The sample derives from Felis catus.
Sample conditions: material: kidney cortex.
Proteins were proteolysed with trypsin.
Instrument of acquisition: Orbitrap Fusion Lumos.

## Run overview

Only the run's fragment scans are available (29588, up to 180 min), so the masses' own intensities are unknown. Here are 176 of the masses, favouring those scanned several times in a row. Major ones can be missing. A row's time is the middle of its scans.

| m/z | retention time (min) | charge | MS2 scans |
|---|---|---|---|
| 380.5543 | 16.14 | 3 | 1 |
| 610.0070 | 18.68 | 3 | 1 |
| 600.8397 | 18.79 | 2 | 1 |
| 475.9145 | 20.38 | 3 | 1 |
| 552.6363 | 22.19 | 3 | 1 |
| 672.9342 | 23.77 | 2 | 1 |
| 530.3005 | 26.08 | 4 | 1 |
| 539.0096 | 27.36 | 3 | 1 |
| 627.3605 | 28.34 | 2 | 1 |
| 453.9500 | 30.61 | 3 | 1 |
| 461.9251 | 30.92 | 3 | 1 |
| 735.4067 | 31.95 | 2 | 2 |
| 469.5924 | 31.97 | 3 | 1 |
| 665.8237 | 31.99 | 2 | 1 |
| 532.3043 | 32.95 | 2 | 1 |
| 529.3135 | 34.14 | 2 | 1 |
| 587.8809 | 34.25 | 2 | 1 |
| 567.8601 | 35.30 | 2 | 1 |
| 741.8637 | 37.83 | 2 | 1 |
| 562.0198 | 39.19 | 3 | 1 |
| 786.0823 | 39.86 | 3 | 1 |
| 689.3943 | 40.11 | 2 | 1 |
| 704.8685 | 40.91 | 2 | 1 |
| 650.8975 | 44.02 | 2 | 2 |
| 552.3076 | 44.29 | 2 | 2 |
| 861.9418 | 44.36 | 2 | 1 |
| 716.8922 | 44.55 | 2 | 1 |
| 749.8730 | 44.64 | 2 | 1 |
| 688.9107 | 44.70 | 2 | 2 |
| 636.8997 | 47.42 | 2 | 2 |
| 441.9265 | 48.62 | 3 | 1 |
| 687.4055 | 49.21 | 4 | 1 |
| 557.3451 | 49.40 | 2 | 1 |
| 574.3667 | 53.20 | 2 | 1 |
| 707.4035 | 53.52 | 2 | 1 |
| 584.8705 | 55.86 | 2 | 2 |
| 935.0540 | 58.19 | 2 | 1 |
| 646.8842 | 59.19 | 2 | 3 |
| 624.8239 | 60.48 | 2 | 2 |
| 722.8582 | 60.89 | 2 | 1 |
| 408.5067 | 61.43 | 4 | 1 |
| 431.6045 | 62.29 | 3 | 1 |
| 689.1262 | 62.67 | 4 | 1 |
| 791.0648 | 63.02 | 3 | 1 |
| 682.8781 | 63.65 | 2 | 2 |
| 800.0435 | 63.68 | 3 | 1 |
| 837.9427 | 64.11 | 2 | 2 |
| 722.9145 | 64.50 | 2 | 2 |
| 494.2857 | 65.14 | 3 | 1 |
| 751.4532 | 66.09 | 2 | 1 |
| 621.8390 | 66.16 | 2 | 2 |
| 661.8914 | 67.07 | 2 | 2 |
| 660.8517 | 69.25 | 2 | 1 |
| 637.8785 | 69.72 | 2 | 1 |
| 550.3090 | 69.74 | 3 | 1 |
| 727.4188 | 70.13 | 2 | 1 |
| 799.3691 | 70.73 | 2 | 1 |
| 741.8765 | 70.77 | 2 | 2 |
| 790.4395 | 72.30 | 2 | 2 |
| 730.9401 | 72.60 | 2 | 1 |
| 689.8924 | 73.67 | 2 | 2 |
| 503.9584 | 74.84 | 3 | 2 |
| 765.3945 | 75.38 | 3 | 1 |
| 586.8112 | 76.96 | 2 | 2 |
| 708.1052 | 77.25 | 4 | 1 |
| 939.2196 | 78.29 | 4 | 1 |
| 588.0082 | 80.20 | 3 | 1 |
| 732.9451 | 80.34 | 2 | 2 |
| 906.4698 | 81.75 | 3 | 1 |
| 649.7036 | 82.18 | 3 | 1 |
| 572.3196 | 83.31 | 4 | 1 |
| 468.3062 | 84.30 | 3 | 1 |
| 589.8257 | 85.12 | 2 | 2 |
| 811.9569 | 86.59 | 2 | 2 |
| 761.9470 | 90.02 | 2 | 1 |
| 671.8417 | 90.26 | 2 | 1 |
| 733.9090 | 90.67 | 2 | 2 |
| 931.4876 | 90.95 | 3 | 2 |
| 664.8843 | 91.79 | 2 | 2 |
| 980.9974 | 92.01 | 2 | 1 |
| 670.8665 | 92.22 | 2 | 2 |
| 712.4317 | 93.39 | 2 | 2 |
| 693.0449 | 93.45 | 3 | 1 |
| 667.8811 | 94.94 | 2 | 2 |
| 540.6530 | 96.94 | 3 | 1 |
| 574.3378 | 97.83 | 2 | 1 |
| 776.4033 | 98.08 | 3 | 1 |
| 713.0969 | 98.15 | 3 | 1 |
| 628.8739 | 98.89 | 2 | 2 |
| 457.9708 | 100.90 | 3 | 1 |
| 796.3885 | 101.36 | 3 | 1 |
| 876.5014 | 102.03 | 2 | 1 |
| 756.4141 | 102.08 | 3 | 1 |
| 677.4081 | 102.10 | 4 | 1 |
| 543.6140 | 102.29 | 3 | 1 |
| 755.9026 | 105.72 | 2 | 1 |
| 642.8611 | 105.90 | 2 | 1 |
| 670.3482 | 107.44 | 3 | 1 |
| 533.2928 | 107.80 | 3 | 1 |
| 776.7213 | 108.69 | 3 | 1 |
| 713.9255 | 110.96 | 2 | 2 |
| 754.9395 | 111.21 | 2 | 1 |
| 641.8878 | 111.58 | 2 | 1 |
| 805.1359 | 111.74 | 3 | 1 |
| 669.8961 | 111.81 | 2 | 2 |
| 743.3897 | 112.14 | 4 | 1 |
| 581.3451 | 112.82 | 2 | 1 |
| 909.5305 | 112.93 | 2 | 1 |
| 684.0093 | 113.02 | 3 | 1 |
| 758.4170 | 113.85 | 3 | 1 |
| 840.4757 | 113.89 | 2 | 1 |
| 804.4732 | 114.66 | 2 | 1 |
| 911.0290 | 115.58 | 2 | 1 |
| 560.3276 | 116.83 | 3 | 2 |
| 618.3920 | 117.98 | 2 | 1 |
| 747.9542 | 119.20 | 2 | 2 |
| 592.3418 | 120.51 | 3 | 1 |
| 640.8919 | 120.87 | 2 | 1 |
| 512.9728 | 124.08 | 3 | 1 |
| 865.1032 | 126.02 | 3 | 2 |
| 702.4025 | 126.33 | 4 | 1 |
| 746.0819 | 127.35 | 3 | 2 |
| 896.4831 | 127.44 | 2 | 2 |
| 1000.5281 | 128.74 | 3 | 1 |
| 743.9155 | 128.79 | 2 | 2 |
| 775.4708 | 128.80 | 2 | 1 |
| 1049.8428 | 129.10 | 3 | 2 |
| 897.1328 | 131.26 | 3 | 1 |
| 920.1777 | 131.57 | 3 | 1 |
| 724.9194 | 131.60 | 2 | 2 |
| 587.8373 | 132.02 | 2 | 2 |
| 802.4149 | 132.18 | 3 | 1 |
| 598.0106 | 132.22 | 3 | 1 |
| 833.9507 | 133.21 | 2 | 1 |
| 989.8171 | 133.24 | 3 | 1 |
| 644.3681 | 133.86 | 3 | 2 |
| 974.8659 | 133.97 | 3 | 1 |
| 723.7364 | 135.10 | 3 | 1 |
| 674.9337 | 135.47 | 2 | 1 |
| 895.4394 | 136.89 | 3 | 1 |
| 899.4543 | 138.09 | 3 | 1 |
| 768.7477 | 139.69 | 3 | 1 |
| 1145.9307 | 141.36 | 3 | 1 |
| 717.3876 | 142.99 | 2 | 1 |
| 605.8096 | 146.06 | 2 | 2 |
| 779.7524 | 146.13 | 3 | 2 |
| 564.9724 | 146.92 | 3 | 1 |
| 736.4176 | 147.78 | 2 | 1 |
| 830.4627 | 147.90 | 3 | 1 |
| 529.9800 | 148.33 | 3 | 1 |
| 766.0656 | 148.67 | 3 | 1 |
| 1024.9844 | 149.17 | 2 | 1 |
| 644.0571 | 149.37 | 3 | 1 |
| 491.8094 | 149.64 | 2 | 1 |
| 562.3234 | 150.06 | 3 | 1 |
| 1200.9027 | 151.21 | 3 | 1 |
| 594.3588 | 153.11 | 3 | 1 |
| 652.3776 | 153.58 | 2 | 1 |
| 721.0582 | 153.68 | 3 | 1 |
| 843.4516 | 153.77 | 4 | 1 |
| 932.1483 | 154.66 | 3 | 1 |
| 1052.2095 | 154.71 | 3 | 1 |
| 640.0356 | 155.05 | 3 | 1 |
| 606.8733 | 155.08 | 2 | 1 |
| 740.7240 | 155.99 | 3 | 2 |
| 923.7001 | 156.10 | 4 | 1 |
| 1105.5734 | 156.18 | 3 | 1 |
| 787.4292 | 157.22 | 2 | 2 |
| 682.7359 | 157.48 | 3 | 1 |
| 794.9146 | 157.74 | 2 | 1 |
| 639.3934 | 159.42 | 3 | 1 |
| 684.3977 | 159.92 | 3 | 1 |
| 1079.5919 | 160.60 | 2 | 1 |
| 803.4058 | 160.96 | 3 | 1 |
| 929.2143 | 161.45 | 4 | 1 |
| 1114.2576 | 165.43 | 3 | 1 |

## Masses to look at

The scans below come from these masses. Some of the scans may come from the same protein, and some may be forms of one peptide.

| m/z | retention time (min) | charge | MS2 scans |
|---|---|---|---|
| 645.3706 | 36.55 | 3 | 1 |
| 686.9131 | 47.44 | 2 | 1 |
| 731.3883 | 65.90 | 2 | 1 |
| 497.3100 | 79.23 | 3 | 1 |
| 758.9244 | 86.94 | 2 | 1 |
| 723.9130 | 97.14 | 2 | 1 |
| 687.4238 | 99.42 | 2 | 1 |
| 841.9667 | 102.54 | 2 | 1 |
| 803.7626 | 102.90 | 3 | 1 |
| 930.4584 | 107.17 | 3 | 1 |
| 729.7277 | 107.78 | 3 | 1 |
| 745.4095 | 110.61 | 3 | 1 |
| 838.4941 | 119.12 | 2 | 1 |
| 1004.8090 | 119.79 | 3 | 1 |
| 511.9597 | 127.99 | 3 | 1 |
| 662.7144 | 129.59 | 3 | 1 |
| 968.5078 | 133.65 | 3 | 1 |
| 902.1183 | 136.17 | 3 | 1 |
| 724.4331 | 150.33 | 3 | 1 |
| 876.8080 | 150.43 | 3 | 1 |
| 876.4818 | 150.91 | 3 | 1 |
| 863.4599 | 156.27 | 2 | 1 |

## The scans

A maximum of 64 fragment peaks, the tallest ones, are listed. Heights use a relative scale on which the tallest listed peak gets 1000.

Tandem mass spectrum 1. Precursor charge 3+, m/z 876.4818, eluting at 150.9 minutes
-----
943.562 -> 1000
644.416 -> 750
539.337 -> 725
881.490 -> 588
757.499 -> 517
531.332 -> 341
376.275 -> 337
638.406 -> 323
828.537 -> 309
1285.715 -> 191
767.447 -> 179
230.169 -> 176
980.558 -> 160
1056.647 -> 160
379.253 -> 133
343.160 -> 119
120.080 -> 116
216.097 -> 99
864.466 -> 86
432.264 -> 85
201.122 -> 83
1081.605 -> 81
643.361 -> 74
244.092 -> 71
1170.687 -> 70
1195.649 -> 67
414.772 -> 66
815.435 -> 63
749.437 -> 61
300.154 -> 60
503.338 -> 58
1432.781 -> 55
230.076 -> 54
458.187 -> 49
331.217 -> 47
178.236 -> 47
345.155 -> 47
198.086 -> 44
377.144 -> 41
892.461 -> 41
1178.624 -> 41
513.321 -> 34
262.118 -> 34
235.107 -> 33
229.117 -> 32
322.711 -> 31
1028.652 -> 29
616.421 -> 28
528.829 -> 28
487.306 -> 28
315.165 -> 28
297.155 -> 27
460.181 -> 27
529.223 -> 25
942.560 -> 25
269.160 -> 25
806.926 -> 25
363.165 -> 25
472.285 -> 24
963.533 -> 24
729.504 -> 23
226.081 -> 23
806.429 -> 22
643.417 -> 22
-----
Proposed sequence: [+229.1629]-TTVLLADINDFNTVNEVYK[+229.1629] [0.99]
From: 2-iminobutanoate/2-iminopropanoate deaminase (A0ABI7YKF6)
Identified fragments: 376.275 [y1+], 539.337 [y2+], 638.406 [y3+], 767.447 [y4+], 881.490 [y5+], 980.558 [y6+], 1081.605 [y7+], 1195.649 [y8+], 331.217 [b1+], 432.264 [b2+], 531.332 [b3+], 644.416 [b4+], 757.499 [b5+], 828.537 [b6+], 943.562 [b7+], 1056.647 [b8+], 1170.687 [b9+], 1285.715 [b10+], 1432.781 [b11+], 749.437 [y4-H2O+], 864.466 [y5-NH3+], 963.533 [y6-NH3+], 1178.624 [y8-NH3+], 513.321 [b3-H2O+], 503.338 [a3+], 616.421 [a4+], 729.504 [a5+], 1028.652 [a8+], 198.086 [internal NT-H2O], 201.122 [internal TV], 216.097 [internal NT], 226.081 [internal NE-H2O], 229.117 [internal DI], 230.076 [internal ND], 244.092 [internal NE], 262.118 [internal FN], 297.155 [internal NTV-H2O], 300.154 [internal LAD], 315.165 [internal NTV], 343.160 [internal DIN], 345.155 [internal FNT-H2O], 363.165 [internal FNT], 377.144 [internal NDF], 458.187 [internal DIND], 120.080 [immonium F], 230.169 [intact tag]

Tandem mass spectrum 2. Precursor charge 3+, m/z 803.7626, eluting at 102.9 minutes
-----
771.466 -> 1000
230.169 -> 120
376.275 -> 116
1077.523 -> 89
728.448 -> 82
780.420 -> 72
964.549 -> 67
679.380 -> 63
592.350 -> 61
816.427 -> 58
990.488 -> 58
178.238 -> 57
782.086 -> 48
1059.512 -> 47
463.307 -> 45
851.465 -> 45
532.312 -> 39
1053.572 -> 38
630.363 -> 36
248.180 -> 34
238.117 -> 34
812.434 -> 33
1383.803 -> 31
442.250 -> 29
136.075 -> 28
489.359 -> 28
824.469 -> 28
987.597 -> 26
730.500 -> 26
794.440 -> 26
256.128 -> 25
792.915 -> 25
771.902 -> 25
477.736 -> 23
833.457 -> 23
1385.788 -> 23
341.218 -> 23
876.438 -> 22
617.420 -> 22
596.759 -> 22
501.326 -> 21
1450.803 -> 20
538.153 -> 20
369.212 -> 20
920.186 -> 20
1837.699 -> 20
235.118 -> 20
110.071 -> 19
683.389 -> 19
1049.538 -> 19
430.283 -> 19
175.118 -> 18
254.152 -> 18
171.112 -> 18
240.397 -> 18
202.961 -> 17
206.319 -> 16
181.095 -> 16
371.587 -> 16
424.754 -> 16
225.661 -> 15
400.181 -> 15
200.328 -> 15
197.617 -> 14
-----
Proposed sequence: [+229.1629]-VTAEADSSSPTGILATSESK[+229.1629] [0.99]
From: Shootin-1 (SHTN1, A0ABI7WWJ3)
Identified fragments: 376.275 [y1+], 463.307 [y2+], 592.350 [y3+], 679.380 [y4+], 780.420 [y5+], 851.465 [y6+], 964.549 [y7+], 430.283 [b2+], 501.326 [b3+], 630.363 [b4+], 816.427 [b6+], 990.488 [b8+], 1077.523 [b9+], 833.457 [y6-H2O+], 683.389 [b5-H2O+], 1059.512 [b9-H2O+], 238.117 [internal PTG-H2O], 256.128 [internal PTG], 369.212 [internal PTGI], 230.169 [intact tag]

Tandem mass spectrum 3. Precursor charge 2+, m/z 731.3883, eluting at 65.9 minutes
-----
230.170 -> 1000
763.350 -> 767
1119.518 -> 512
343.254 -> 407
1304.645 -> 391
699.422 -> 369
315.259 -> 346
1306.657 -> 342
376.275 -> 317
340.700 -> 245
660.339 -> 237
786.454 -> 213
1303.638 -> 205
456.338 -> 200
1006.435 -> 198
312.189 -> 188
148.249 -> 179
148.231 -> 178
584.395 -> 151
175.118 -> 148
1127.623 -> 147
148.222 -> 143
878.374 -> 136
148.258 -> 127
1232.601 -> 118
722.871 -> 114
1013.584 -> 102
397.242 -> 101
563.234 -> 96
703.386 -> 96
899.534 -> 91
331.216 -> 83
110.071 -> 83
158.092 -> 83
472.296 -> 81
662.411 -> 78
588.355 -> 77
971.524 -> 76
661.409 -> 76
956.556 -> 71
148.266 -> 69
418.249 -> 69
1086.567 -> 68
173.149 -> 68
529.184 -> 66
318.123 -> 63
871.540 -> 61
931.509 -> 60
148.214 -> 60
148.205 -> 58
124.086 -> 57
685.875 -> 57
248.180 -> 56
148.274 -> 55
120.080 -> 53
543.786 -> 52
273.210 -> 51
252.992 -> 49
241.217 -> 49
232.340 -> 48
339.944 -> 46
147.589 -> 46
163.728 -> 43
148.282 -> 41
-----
Proposed sequence: [+229.1629]-ILQDSLGGNC[+57.0215]R [0.99]
From: Kinesin-like protein (KIF5B, A0ABI7ZCV5)
Identified fragments: 175.118 [y1+], 563.234 [y5+], 763.350 [y7+], 878.374 [y8+], 1006.435 [y9+], 1119.518 [y10+], 343.254 [b1+], 456.338 [b2+], 584.395 [b3+], 699.422 [b4+], 786.454 [b5+], 899.534 [b6+], 956.556 [b7+], 1013.584 [b8+], 1127.623 [b9+], 158.092 [y1-NH3+], 318.123 [y2-NH3+], 315.259 [a1+], 871.540 [a6+], 722.871 [p-NH3++], 230.170 [intact tag]

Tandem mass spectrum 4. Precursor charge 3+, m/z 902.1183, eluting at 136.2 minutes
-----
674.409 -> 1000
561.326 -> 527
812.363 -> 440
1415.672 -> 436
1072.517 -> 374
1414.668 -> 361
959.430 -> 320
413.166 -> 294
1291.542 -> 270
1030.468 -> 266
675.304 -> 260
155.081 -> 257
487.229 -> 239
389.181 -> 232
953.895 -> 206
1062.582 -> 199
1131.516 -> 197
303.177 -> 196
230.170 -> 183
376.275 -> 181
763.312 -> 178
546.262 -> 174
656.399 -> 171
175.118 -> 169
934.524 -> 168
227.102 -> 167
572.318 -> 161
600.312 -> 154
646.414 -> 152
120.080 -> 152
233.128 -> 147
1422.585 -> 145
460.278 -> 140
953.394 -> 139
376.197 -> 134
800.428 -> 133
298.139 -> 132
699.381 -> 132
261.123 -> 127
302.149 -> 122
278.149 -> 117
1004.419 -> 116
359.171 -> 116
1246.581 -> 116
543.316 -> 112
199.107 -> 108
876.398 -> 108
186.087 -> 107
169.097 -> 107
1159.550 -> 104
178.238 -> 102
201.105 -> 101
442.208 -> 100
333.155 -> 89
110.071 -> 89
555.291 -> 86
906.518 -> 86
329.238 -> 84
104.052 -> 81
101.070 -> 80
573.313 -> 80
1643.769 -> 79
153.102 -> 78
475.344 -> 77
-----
Proposed sequence: [+229.1629]-VMTIPYQPMPASSPVIC[+57.0215]AGGQDR [0.99]
From: K Homology domain-containing protein (PCBP1, A0ABI7ZIP3)
Identified fragments: 175.118 [y1+], 763.312 [y7+], 876.398 [y8+], 1072.517 [y10+], 1159.550 [y11+], 1246.581 [y12+], 1414.668 [y14+], 329.238 [b1+], 460.278 [b2+], 561.326 [b3+], 674.409 [b4+], 934.524 [b6+], 1062.582 [b7+], 543.316 [b3-H2O+], 656.399 [b4-H2O+], 646.414 [a4+], 186.087 [internal AGG], 389.181 [internal PYQ], 101.070 [immonium Q], 104.052 [immonium M], 230.170 [intact tag], 1415.672 [y14+ isotope]

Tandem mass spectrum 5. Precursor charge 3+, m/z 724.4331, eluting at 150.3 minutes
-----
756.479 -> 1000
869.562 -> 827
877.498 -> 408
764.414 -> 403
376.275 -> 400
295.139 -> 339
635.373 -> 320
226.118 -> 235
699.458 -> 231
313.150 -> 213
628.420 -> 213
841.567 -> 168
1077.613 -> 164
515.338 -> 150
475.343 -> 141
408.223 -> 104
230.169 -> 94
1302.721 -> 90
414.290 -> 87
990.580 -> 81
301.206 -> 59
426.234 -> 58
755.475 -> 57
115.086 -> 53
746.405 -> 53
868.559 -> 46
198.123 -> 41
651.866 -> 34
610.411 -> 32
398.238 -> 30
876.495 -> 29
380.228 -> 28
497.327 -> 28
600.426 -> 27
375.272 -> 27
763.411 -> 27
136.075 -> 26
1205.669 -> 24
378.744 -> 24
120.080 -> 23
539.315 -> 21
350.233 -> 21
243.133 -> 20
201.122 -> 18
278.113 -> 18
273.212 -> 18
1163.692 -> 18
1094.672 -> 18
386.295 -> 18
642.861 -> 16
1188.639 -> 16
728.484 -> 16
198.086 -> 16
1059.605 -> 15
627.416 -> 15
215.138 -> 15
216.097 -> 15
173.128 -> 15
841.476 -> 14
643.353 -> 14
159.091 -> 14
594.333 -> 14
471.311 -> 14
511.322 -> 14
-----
Proposed sequence: [+229.1629]-AITIAGIPQSIIEC[+57.0215]VK[+229.1629] [0.99]
From: a variant or close relative of K Homology domain-containing protein (PCBP1, A0ABI7ZIP3)
Identified fragments: 376.275 [y1+], 475.343 [y2+], 635.373 [y3+], 764.414 [y4+], 877.498 [y5+], 990.580 [y6+], 1077.613 [y7+], 539.315 [y7++], 1205.669 [y8+], 1302.721 [y9+], 651.866 [y9++], 301.206 [b1+], 414.290 [b2+], 515.338 [b3+], 628.420 [b4+], 699.458 [b5+], 756.479 [b6+], 869.562 [b7+], 1094.672 [b9+], 746.405 [y4-H2O+], 1059.605 [y7-H2O+], 1188.639 [y8-NH3+], 594.333 [y8-H2O++], 642.861 [y9-H2O++], 643.353 [y9-NH3++], 497.327 [b3-H2O+], 610.411 [b4-H2O+], 1163.692 [b10-H2O+], 273.212 [a1+], 386.295 [a2+], 600.426 [a4+], 728.484 [a6+], 841.567 [a7+], 173.128 [internal SI-CO], 198.086 [internal QS-H2O], 198.123 [internal PQ-CO], 201.122 [internal SI], 215.138 [internal IT], 216.097 [internal QS], 226.118 [internal PQ], 243.133 [internal IE], 295.139 [internal PQS-H2O], 313.150 [internal PQS], 426.234 [internal IPQS], 230.169 [intact tag]

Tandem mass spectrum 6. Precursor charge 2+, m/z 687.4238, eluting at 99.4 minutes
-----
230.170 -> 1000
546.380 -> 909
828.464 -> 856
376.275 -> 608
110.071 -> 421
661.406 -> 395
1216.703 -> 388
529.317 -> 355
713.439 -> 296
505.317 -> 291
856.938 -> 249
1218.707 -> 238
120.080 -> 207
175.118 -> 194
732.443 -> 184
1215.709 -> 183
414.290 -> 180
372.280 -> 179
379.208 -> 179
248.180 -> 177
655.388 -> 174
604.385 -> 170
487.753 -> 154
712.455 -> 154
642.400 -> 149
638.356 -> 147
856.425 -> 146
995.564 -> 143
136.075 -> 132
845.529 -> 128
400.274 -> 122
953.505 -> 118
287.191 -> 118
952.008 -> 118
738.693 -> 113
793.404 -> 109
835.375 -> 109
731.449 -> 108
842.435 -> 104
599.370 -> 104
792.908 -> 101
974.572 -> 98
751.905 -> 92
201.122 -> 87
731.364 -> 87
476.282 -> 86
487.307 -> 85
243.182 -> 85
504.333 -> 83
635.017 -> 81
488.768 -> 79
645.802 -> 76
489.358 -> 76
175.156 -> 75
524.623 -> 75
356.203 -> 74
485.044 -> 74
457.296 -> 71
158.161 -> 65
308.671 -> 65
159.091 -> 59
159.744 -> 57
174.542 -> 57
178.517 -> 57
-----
Proposed sequence: [+229.1629]-GLELAN[+0.9840]GIK[+229.1629] [0.99]
From: Insulin degrading enzyme (IDE, A0ABI7XGX2)
Identified fragments: 376.275 [y1+], 489.358 [y2+], 546.380 [y3+], 661.406 [y4+], 732.443 [y5+], 845.529 [y6+], 974.572 [y7+], 287.191 [b1+], 400.274 [b2+], 529.317 [b3+], 642.400 [b4+], 713.439 [b5+], 828.464 [b6+], 372.280 [a2+], 230.170 [intact tag]

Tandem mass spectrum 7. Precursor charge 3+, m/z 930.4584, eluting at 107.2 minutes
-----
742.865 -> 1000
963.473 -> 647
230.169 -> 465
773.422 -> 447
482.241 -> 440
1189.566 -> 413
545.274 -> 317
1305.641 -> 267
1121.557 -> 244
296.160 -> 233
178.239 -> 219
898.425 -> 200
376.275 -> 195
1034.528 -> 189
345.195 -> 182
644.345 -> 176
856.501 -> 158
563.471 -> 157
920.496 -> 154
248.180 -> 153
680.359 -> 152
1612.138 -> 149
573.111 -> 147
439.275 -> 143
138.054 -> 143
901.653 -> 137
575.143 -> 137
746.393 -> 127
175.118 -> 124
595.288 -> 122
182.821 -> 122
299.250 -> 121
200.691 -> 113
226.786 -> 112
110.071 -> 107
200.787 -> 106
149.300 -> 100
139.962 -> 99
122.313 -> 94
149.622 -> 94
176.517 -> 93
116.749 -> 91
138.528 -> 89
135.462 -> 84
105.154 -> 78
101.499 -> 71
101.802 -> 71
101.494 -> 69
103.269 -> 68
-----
Proposed sequence: [+229.1629]-TLEAEFNSPSPPTPEPGEGSC[+57.0215]K[+229.1629] [0.90]
From: Shootin-1 (SHTN1, A0ABI7WWJ3)
Identified fragments: 376.275 [y1+], 680.359 [y4+], 963.473 [y7+], 482.241 [y7++], 1189.566 [y9+], 595.288 [y9++], 742.865 [y12++], 773.422 [b5+], 920.496 [b6+], 1034.528 [b7+], 1121.557 [b8+], 1305.641 [b10+], 296.160 [internal PPT], 230.169 [intact tag]

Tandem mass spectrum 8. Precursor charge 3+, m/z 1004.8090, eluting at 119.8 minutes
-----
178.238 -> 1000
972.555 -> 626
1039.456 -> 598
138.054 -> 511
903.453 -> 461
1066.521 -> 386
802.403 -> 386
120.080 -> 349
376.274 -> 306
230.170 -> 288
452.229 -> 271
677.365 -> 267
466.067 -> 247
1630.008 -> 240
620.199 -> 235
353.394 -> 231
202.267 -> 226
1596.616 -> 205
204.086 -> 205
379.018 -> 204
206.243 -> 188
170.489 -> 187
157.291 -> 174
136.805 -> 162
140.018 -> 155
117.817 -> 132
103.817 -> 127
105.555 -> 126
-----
Proposed sequence: unidentified

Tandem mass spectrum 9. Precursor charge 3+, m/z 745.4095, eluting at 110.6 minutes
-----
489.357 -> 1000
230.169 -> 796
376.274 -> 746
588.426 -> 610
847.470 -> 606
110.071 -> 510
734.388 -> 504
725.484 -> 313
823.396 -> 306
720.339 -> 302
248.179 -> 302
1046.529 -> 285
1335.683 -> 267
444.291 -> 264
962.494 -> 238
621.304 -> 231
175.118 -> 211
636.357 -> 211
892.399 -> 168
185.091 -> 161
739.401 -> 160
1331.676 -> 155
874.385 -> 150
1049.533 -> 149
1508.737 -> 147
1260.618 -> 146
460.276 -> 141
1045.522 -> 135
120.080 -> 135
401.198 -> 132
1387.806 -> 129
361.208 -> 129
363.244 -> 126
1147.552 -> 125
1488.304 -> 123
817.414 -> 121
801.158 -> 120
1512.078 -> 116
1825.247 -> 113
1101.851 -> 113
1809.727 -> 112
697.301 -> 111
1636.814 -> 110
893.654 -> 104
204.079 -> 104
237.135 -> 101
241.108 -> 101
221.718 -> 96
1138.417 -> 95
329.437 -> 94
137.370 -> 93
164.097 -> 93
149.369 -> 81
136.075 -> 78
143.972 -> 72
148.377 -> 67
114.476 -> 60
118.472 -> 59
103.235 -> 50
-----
Proposed sequence: [+229.1629]-DEFLIN[+0.9840]SQTTEHVIK[+229.1629] at M+1 [0.90]
From: isoleucine--tRNA ligase (IARS2, A0ABI7W322)
Identified fragments: 376.274 [y1+], 489.357 [y2+], 588.426 [y3+], 725.484 [y4+], 363.244 [y4++], 636.357 [y9++], 621.304 [b3+], 734.388 [b4+], 847.470 [b5+], 962.494 [b6+], 1049.533 [b7+], 1508.737 [b11+], 823.396 [b12++], 1260.618 [b9-H2O+], 739.401 [p-NH3+++], 237.135 [internal HV], 110.071 [immonium H], 120.080 [immonium F], 230.169 [intact tag]

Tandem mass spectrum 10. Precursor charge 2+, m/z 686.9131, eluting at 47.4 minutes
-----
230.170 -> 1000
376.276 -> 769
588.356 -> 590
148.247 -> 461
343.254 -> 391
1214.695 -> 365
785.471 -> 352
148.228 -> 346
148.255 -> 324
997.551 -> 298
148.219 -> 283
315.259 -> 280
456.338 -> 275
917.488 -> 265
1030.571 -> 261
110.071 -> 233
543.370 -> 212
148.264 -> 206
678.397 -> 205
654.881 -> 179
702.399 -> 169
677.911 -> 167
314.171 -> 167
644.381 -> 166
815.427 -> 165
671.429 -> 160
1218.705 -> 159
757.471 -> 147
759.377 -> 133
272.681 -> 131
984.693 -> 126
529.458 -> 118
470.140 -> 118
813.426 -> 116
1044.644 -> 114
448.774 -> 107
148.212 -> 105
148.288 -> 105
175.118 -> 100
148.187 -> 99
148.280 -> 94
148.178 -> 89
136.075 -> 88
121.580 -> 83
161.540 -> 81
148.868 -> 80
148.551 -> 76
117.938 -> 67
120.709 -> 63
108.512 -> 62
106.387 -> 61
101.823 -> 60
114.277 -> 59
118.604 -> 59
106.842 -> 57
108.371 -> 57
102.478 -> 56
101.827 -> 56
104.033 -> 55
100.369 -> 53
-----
Proposed sequence: not identified

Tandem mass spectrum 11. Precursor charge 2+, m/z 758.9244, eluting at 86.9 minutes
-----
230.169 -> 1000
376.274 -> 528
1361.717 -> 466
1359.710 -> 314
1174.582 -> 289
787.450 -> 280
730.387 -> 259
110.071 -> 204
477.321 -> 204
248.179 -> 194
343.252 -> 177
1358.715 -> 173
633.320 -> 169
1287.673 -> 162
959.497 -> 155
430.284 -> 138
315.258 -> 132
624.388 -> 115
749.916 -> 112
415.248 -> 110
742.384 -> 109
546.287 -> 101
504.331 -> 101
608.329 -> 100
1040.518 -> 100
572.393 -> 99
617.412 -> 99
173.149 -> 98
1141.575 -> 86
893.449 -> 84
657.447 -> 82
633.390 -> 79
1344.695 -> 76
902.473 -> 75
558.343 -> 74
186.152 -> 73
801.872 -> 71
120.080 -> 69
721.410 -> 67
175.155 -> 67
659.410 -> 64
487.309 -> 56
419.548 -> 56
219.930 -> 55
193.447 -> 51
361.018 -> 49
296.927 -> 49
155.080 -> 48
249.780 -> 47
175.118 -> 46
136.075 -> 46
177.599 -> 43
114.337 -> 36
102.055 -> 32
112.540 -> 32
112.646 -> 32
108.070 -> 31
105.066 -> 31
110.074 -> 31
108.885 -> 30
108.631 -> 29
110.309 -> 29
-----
Proposed sequence: [+229.1629]-LSQGDYFTK[+229.1629] [0.99]
From: NAD(P)(+)--arginine ADP-ribosyltransferase (ART4, A0ABI7ZUT4)
Identified fragments: 376.274 [y1+], 477.321 [y2+], 624.388 [y3+], 787.450 [y4+], 902.473 [y5+], 959.497 [y6+], 1174.582 [y8+], 343.252 [b1+], 430.284 [b2+], 558.343 [b3+], 730.387 [b5+], 893.449 [b6+], 1040.518 [b7+], 1141.575 [b8+], 315.258 [a1+], 749.916 [p-H2O++], 120.080 [immonium F], 136.075 [immonium Y], 230.169 [intact tag]

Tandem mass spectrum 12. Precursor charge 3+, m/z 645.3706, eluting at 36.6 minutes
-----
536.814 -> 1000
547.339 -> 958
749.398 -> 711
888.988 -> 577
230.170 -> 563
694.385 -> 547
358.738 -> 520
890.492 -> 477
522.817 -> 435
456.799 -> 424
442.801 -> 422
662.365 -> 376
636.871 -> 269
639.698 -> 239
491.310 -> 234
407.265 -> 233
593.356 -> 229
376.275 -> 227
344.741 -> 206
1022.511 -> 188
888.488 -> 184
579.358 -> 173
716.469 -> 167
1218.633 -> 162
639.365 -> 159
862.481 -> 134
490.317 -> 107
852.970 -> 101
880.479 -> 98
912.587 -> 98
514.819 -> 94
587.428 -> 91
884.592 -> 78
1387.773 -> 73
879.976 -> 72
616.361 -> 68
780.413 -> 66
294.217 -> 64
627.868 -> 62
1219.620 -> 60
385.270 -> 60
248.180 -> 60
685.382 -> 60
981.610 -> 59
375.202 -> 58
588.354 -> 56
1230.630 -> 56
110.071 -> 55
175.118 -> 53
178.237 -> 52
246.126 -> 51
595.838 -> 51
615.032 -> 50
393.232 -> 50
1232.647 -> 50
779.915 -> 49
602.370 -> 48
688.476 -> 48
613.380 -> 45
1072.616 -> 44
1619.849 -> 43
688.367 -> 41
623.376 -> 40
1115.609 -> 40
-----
Proposed sequence: no confident match

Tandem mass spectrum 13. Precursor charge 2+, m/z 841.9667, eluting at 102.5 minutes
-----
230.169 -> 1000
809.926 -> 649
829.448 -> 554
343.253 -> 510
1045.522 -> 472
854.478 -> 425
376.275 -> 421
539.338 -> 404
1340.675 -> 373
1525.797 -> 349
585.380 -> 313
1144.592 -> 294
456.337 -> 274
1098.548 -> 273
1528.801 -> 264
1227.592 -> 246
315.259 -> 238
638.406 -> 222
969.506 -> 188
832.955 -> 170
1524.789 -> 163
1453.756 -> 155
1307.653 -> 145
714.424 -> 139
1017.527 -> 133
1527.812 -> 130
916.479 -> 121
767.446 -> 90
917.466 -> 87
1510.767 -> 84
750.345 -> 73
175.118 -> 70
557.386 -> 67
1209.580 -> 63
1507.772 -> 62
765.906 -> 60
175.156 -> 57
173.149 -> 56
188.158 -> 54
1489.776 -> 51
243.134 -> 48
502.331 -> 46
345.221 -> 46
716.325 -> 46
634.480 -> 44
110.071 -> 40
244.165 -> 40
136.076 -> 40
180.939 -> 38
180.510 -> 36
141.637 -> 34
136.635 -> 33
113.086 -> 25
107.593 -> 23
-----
Proposed sequence: [+229.1629]-LLEEDSEVYK[+229.1629] [0.99]
From: PDZ and LIM domain protein 2 (A0ABI8A1V2)
Identified fragments: 376.275 [y1+], 539.338 [y2+], 638.406 [y3+], 767.446 [y4+], 854.478 [y5+], 969.506 [y6+], 1098.548 [y7+], 1227.592 [y8+], 1340.675 [y9+], 343.253 [b1+], 456.337 [b2+], 585.380 [b3+], 714.424 [b4+], 829.448 [b5+], 916.479 [b6+], 1045.522 [b7+], 1144.592 [b8+], 1307.653 [b9+], 1209.580 [y8-H2O+], 315.259 [a1+], 557.386 [a3+], 1017.527 [a7+], 832.955 [p-H2O++], 243.134 [internal LE], 136.076 [immonium Y], 230.169 [intact tag]

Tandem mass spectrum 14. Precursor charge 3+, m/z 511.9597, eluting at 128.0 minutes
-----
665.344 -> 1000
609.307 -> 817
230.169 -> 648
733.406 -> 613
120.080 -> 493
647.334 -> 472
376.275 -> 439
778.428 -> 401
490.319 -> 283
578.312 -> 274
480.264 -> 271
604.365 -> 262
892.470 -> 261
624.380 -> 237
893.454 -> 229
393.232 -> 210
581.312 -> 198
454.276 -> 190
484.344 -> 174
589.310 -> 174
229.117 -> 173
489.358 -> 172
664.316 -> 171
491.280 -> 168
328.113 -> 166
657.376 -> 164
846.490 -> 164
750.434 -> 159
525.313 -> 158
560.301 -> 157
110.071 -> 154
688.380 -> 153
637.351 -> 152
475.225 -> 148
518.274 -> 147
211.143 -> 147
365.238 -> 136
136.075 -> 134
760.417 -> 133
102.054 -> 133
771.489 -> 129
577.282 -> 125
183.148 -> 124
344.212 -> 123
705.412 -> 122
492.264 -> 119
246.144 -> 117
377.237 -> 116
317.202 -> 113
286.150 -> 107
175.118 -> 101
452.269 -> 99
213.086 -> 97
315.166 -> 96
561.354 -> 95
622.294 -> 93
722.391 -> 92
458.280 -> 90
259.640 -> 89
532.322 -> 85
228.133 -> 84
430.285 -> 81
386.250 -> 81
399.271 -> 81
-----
Proposed sequence: [+229.1629]-FLNEIVAPVM[+15.9949]R [0.99]
From: Prenylcysteine oxidase 1 (PCYOX1, A0ABI7X930)
Identified fragments: 175.118 [y1+], 518.274 [y4+], 259.640 [y4++], 589.310 [y5+], 688.380 [y6+], 377.237 [b1+], 490.319 [b2+], 604.365 [b3+], 733.406 [b4+], 846.490 [b5+], 454.276 [y4-CH4SO+], 525.313 [y5-CH4SO+], 624.380 [y6-CH4SO+], 705.412 [a4+], 102.054 [immonium E], 120.080 [immonium F], 230.169 [intact tag]

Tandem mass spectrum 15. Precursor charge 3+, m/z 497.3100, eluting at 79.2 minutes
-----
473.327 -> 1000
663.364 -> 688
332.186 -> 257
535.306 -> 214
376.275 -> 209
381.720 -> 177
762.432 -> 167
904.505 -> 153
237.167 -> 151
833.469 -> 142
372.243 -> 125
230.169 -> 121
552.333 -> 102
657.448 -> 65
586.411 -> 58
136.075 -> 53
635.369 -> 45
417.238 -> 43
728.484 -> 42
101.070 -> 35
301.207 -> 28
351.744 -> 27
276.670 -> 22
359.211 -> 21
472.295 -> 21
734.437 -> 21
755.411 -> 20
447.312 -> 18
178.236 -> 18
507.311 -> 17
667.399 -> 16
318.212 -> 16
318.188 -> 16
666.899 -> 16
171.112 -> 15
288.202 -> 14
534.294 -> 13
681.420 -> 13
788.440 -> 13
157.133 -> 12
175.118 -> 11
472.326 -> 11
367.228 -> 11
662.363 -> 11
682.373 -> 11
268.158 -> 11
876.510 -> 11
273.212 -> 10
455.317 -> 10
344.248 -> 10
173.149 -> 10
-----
Proposed sequence: [+229.1629]-AAYQVAALPK[+229.1629] [0.99]
From: 2-iminobutanoate/2-iminopropanoate deaminase (A0ABI7YKF6)
Identified fragments: 376.275 [y1+], 473.327 [y2+], 237.167 [y2++], 586.411 [y3+], 657.448 [y4+], 728.484 [y5+], 301.207 [b1+], 372.243 [b2+], 535.306 [b3+], 663.364 [b4+], 762.432 [b5+], 833.469 [b6+], 904.505 [b7+], 455.317 [y2-H2O+], 273.212 [a1+], 344.248 [a2+], 507.311 [a3+], 635.369 [a4+], 734.437 [a5+], 876.510 [a7+], 171.112 [internal VA], 101.070 [immonium Q], 136.075 [immonium Y], 230.169 [intact tag]

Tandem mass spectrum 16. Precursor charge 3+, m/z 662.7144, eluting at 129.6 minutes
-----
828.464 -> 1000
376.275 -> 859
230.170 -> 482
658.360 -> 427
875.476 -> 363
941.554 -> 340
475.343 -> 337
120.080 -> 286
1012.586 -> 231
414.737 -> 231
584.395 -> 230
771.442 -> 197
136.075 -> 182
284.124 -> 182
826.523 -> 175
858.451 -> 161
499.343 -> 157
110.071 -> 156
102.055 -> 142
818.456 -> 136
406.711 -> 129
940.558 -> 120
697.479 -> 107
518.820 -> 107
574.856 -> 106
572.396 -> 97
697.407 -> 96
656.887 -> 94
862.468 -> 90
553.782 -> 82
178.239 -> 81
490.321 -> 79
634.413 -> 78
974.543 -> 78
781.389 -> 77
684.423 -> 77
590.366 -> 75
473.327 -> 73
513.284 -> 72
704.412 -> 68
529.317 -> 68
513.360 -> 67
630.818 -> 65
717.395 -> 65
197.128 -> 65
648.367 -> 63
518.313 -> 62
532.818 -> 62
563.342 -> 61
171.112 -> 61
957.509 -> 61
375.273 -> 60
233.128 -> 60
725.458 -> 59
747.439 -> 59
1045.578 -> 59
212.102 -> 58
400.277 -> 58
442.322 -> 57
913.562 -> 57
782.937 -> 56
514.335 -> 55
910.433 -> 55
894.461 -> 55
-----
Proposed sequence: [+229.1629]-DLAEIGIAVGNNDVK[+229.1629] [0.99]
From: Kinesin-like protein (KIF5B, A0ABI7ZCV5)
Identified fragments: 376.275 [y1+], 475.343 [y2+], 590.366 [y3+], 704.412 [y4+], 818.456 [y5+], 875.476 [y6+], 974.543 [y7+], 1045.578 [y8+], 529.317 [b3+], 658.360 [b4+], 771.442 [b5+], 828.464 [b6+], 941.554 [b7+], 1012.586 [b8+], 858.451 [y6-NH3+], 171.112 [internal IG], 102.055 [immonium E], 230.170 [intact tag]

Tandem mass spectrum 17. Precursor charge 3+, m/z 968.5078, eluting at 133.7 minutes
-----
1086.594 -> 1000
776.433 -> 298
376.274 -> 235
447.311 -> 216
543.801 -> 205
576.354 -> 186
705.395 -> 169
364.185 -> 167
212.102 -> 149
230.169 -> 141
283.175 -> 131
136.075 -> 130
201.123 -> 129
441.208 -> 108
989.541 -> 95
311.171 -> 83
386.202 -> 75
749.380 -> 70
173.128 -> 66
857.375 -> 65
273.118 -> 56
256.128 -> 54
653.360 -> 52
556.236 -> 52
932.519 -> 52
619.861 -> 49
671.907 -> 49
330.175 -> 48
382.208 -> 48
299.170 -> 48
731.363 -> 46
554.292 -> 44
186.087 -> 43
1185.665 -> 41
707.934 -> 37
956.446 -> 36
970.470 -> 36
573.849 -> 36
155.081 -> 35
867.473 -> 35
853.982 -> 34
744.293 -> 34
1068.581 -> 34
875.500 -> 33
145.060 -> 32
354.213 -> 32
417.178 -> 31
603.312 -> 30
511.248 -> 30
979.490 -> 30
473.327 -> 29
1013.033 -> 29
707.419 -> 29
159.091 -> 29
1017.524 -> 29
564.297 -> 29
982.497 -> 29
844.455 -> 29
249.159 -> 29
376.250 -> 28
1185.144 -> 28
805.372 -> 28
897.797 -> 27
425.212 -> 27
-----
Proposed sequence: TVYISGQIGMDPASGQLVPGGVAEEAK[+229.1629] [0.99]
From: 2-iminobutanoate/2-iminopropanoate deaminase (A0ABI7YKF6)
Identified fragments: 376.274 [y1+], 447.311 [y2+], 576.354 [y3+], 705.395 [y4+], 776.433 [y5+], 875.500 [y6+], 932.519 [y7+], 989.541 [y8+], 1086.594 [y9+], 543.801 [y9++], 1185.665 [y10+], 201.123 [b2+], 364.185 [b3+], 564.297 [b5+], 749.380 [b7+], 1068.581 [y9-H2O+], 603.312 [b6-H2O+], 731.363 [b7-H2O+], 844.455 [b8-H2O+], 173.128 [a2+], 145.060 [internal SG], 155.081 [internal PG], 186.087 [internal GQ], 212.102 [internal PGG], 256.128 [internal PAS], 273.118 [internal SGQ], 299.170 [internal GQI], 311.171 [internal VPGG], 382.208 [internal PGGVA], 386.202 [internal ISGQ], 417.178 [internal IGMD], 441.208 [internal PASGQ], 511.248 [internal PGGVAE], 554.292 [internal PASGQL], 136.075 [immonium Y], 230.169 [intact tag]

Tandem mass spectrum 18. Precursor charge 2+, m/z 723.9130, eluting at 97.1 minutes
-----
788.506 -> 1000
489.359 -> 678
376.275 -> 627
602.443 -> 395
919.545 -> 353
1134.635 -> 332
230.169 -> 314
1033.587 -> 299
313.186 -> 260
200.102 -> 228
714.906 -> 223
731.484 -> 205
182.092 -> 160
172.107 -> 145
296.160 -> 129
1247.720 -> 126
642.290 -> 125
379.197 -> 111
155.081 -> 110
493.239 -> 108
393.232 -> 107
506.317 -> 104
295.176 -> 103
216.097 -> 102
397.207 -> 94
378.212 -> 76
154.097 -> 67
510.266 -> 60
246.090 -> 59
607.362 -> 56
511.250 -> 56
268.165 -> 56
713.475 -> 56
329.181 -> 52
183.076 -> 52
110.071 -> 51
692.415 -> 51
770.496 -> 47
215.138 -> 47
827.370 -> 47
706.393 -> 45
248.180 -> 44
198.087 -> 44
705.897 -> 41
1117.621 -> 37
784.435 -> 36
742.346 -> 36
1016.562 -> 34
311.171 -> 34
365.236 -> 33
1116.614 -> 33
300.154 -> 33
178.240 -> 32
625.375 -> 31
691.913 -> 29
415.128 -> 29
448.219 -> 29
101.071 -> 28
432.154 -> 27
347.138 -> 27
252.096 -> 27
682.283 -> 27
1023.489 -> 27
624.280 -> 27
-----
Proposed sequence: QALTNMGEILK[+229.1629] [0.99]
From: 2-iminobutanoate/2-iminopropanoate deaminase (A0ABI7YKF6)
Identified fragments: 376.275 [y1+], 489.359 [y2+], 602.443 [y3+], 731.484 [y4+], 788.506 [y5+], 919.545 [y6+], 1033.587 [y7+], 1134.635 [y8+], 1247.720 [y9+], 200.102 [b2+], 313.186 [b3+], 713.475 [y4-H2O+], 770.496 [y5-H2O+], 1016.562 [y7-NH3+], 182.092 [b2-H2O+], 183.076 [b2-NH3+], 295.176 [b3-H2O+], 296.160 [b3-NH3+], 397.207 [b4-NH3+], 510.266 [b5-H2O+], 511.250 [b5-NH3+], 642.290 [b6-NH3+], 827.370 [b8-H2O+], 101.071 [a1+], 172.107 [a2+], 714.906 [p-H2O++], 198.087 [internal TN-H2O], 215.138 [internal LT], 216.097 [internal TN], 246.090 [internal NM], 300.154 [internal GEI], 311.171 [internal LTN-H2O], 329.181 [internal LTN], 347.138 [internal TNM], 432.154 [internal NMGE], 230.169 [intact tag]

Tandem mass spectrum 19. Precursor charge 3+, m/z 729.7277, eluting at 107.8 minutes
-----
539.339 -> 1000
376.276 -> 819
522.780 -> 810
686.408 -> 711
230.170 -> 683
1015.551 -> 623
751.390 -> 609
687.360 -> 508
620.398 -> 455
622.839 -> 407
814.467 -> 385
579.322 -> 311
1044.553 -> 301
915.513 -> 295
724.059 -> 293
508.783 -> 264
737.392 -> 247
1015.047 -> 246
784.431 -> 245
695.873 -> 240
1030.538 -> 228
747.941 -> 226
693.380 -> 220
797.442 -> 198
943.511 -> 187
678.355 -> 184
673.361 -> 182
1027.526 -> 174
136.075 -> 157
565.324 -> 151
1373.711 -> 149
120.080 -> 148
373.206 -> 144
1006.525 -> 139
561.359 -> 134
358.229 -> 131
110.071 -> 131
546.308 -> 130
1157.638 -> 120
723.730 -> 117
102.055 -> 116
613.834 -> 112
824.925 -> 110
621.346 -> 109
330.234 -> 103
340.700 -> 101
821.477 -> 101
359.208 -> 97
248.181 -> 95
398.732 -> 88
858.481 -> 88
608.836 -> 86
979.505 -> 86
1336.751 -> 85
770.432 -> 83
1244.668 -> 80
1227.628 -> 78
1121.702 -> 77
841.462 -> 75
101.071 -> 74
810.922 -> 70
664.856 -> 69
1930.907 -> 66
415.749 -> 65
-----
Proposed sequence: [+229.1629]-TREELGELSEQFYK[+229.1629] [0.99]
From: Lon protease homolog 2, peroxisomal (LONP2, A0ABI7W5S3)
Identified fragments: 376.276 [y1+], 539.339 [y2+], 686.408 [y3+], 814.467 [y4+], 943.511 [y5+], 1030.538 [y6+], 373.206 [b4++], 858.481 [b5+], 915.513 [b6+], 1044.553 [b7+], 522.780 [b7++], 1157.638 [b8+], 579.322 [b8++], 1244.668 [b9+], 622.839 [b9++], 1373.711 [b10+], 687.360 [b10++], 751.390 [b11++], 824.925 [b12++], 797.442 [y4-NH3+], 841.462 [b5-NH3+], 1027.526 [b7-NH3+], 613.834 [b9-H2O++], 678.355 [b10-H2O++], 723.730 [p-H2O+++], 724.059 [p-NH3+++], 101.071 [immonium Q], 102.055 [immonium E], 120.080 [immonium F], 136.075 [immonium Y], 230.170 [intact tag]
Likely co-fragmented peptide: [+229.1629]-QSTFPFESGK[+229.1629]PFK[+229.1629] (3+), giving 546.308 [b3+], 620.398 [y3+], 693.380 [b4+], 1121.702 [y6+]

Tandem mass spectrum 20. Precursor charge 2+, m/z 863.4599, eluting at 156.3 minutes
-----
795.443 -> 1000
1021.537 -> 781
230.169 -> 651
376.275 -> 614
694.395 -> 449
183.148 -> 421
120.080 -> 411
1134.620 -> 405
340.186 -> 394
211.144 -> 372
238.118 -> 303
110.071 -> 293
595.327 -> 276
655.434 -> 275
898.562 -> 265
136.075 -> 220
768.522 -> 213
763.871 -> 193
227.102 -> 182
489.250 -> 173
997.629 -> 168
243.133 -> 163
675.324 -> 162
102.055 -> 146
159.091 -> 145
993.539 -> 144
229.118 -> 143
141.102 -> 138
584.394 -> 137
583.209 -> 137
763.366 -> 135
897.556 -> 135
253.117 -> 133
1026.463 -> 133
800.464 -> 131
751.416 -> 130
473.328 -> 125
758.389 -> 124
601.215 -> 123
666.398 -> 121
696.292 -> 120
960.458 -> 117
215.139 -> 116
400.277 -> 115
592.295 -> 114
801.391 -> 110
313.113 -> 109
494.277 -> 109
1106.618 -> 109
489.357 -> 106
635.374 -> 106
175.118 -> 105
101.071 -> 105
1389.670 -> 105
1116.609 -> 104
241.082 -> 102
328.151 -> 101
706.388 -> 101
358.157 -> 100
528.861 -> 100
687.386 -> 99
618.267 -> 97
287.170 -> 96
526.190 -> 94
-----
Proposed sequence: [+229.1629]-YTTVTPELPIEFS [0.99]
From: Transmembrane protein 135 (ANO1, A0ABI7Y8D8)
Identified fragments: 253.117 [y2+], 592.295 [y5+], 494.277 [b2+], 595.327 [b3+], 694.395 [b4+], 795.443 [b5+], 1021.537 [b7+], 1134.620 [b8+], 1116.609 [b8-H2O+], 666.398 [a4+], 993.539 [a7+], 328.151 [internal TPE], 340.186 [internal PEL], 102.055 [immonium E], 120.080 [immonium F], 136.075 [immonium Y], 230.169 [intact tag]

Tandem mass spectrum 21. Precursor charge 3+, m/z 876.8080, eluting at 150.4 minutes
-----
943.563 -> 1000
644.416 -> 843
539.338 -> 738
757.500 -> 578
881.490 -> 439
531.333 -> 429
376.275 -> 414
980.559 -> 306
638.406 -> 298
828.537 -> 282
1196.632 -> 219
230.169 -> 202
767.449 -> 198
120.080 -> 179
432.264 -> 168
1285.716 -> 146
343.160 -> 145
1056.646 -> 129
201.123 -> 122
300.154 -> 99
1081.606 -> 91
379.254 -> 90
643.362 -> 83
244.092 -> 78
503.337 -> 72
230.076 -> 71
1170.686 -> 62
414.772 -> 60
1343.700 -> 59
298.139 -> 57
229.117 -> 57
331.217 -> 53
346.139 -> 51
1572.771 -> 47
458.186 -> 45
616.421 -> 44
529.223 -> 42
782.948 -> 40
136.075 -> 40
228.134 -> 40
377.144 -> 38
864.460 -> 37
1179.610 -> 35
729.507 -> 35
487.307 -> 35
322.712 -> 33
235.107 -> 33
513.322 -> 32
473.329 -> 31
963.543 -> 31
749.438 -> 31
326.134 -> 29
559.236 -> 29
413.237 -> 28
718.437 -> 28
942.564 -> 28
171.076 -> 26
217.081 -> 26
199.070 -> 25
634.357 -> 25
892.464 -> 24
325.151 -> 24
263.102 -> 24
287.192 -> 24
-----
Compared with scan 1, the neutral mass is about 0.98 Da heavier. Recurring here: that scan's b10+, y1+, y2+, y3+, y4+, y5+, y6+ and y7+. Shifted by that mass: that scan's y8+ to 1196.632.
Proposed sequence: [+229.1629]-TTVLLADINDFN[+0.9840]TVNEVYK[+229.1629] [0.99]
From: 2-iminobutanoate/2-iminopropanoate deaminase (A0ABI7YKF6)
Identified fragments: 376.275 [y1+], 539.338 [y2+], 638.406 [y3+], 767.449 [y4+], 881.490 [y5+], 980.559 [y6+], 1081.606 [y7+], 1196.632 [y8+], 1343.700 [y9+], 1572.771 [y11+], 331.217 [b1+], 432.264 [b2+], 531.333 [b3+], 644.416 [b4+], 757.500 [b5+], 828.537 [b6+], 943.563 [b7+], 1056.646 [b8+], 1170.686 [b9+], 1285.716 [b10+], 749.438 [y4-H2O+], 864.460 [y5-NH3+], 1179.610 [y8-NH3+], 513.322 [b3-H2O+], 503.337 [a3+], 616.421 [a4+], 729.507 [a5+], 199.070 [internal N[+0.9840]T-H2O], 201.123 [internal TV], 217.081 [internal N[+0.9840]T], 228.134 [internal IN], 229.117 [internal DI], 230.076 [internal ND], 235.107 [internal DF-CO], 244.092 [internal NE], 263.102 [internal DF], 300.154 [internal LAD], 343.160 [internal DIN], 377.144 [internal NDF], 413.237 [internal LLAD], 458.186 [internal DIND], 120.080 [immonium F], 136.075 [immonium Y], 230.169 [intact tag]

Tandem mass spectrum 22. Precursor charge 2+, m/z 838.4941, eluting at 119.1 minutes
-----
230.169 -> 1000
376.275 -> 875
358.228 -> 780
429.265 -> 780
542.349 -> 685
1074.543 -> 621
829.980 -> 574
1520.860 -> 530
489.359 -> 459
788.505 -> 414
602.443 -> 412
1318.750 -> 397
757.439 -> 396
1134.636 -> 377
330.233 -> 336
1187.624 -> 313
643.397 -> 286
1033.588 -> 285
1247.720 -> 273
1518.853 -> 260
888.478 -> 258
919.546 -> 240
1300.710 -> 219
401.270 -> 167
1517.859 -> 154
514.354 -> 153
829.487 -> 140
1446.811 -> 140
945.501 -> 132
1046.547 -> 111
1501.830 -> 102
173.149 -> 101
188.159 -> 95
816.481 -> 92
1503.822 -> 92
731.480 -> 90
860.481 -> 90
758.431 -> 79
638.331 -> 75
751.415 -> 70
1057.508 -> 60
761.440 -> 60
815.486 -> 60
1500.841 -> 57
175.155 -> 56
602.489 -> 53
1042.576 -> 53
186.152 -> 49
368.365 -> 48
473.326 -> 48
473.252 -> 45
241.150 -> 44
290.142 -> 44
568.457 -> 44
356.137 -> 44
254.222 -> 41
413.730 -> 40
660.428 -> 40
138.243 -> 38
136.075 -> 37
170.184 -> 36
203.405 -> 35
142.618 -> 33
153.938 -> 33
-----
Against scan 18, this peptide measures about 229.16 Da heavier. Shared peaks include that scan's y2+, y3+, y4+, y5+, y6+, y7+, y8+ and y9+. Shifted by that mass: that scan's b2+ to 429.265, b3+ to 542.349.
Proposed sequence: [+229.1629]-QALTNMGEILK[+229.1629] [0.99]
From: 2-iminobutanoate/2-iminopropanoate deaminase (A0ABI7YKF6)
Identified fragments: 376.275 [y1+], 489.359 [y2+], 602.443 [y3+], 731.480 [y4+], 788.505 [y5+], 919.546 [y6+], 1033.588 [y7+], 1134.636 [y8+], 1247.720 [y9+], 1318.750 [y10+], 358.228 [b1+], 429.265 [b2+], 542.349 [b3+], 643.397 [b4+], 757.439 [b5+], 888.478 [b6+], 945.501 [b7+], 1074.543 [b8+], 1187.624 [b9+], 1300.710 [b10+], 1057.508 [b8-NH3+], 330.233 [a1+], 401.270 [a2+], 514.354 [a3+], 860.481 [a6+], 1046.547 [a8+], 829.487 [p-H2O++], 829.980 [p-NH3++], 230.169 [intact tag]

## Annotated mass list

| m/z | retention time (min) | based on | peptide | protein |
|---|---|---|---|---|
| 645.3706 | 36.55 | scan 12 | unknown | - |
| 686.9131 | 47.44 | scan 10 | unknown | - |
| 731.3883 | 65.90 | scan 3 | [+229.1629]-ILQDSLGGNC[+57.0215]R | KIF5B |
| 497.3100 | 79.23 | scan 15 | [+229.1629]-AAYQVAALPK[+229.1629] | 2-iminobutanoate/2-iminopropanoate deaminase (A0ABI7YKF6) |
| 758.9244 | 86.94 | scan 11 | [+229.1629]-LSQGDYFTK[+229.1629] | ART4 |
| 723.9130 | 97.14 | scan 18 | QALTNMGEILK[+229.1629] | 2-iminobutanoate/2-iminopropanoate deaminase (A0ABI7YKF6) |
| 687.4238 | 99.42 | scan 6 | [+229.1629]-GLELAN[+0.9840]GIK[+229.1629] | IDE |
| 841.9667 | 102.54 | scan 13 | [+229.1629]-LLEEDSEVYK[+229.1629] | PDZ and LIM domain protein 2 (A0ABI8A1V2) |
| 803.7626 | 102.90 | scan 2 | [+229.1629]-VTAEADSSSPTGILATSESK[+229.1629] | SHTN1 |
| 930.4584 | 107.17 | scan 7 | [+229.1629]-TLEAEFNSPSPPTPEPGEGSC[+57.0215]K[+229.1629] | SHTN1 |
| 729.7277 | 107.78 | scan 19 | [+229.1629]-TREELGELSEQFYK[+229.1629] | LONP2 |
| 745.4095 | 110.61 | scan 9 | [+229.1629]-DEFLIN[+0.9840]SQTTEHVIK[+229.1629] at M+1 | IARS2 |
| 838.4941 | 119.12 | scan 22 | [+229.1629]-QALTNMGEILK[+229.1629] | 2-iminobutanoate/2-iminopropanoate deaminase (A0ABI7YKF6) |
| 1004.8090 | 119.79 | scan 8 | unknown | - |
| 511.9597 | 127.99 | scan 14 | [+229.1629]-FLNEIVAPVM[+15.9949]R | PCYOX1 |
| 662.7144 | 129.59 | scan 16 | [+229.1629]-DLAEIGIAVGNNDVK[+229.1629] | KIF5B |
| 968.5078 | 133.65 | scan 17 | TVYISGQIGMDPASGQLVPGGVAEEAK[+229.1629] | 2-iminobutanoate/2-iminopropanoate deaminase (A0ABI7YKF6) |
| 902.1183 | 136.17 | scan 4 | [+229.1629]-VMTIPYQPMPASSPVIC[+57.0215]AGGQDR | PCBP1 |
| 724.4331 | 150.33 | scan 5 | [+229.1629]-AITIAGIPQSIIEC[+57.0215]VK[+229.1629] | a variant or close relative of PCBP1 |
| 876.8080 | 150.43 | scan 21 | [+229.1629]-TTVLLADINDFN[+0.9840]TVNEVYK[+229.1629] | 2-iminobutanoate/2-iminopropanoate deaminase (A0ABI7YKF6) |
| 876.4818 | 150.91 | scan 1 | [+229.1629]-TTVLLADINDFNTVNEVYK[+229.1629] | 2-iminobutanoate/2-iminopropanoate deaminase (A0ABI7YKF6) |
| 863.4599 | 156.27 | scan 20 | [+229.1629]-YTTVTPELPIEFS | ANO1 |

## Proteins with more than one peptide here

- Scans 1, 15, 17, 18, 21 and 22: 4 peptides of 2-iminobutanoate/2-iminopropanoate deaminase (A0ABI7YKF6). These scans cover residues 194-231, 243-261 and 272-281 of its 301 residues.
- Scans 2 and 7: 2 peptides of Shootin-1 (SHTN1, A0ABI7WWJ3). These scans cover residues 529-548 and 568-589 of its 674 residues.
- Scans 3 and 16: 2 peptides of Kinesin-like protein (KIF5B, A0ABI7ZCV5). These scans cover residues 285-295 and 561-575 of its 928 residues.
- Scans 4 and 5: 2 peptides of K Homology domain-containing protein (PCBP1, A0ABI7ZIP3) or of its close relatives.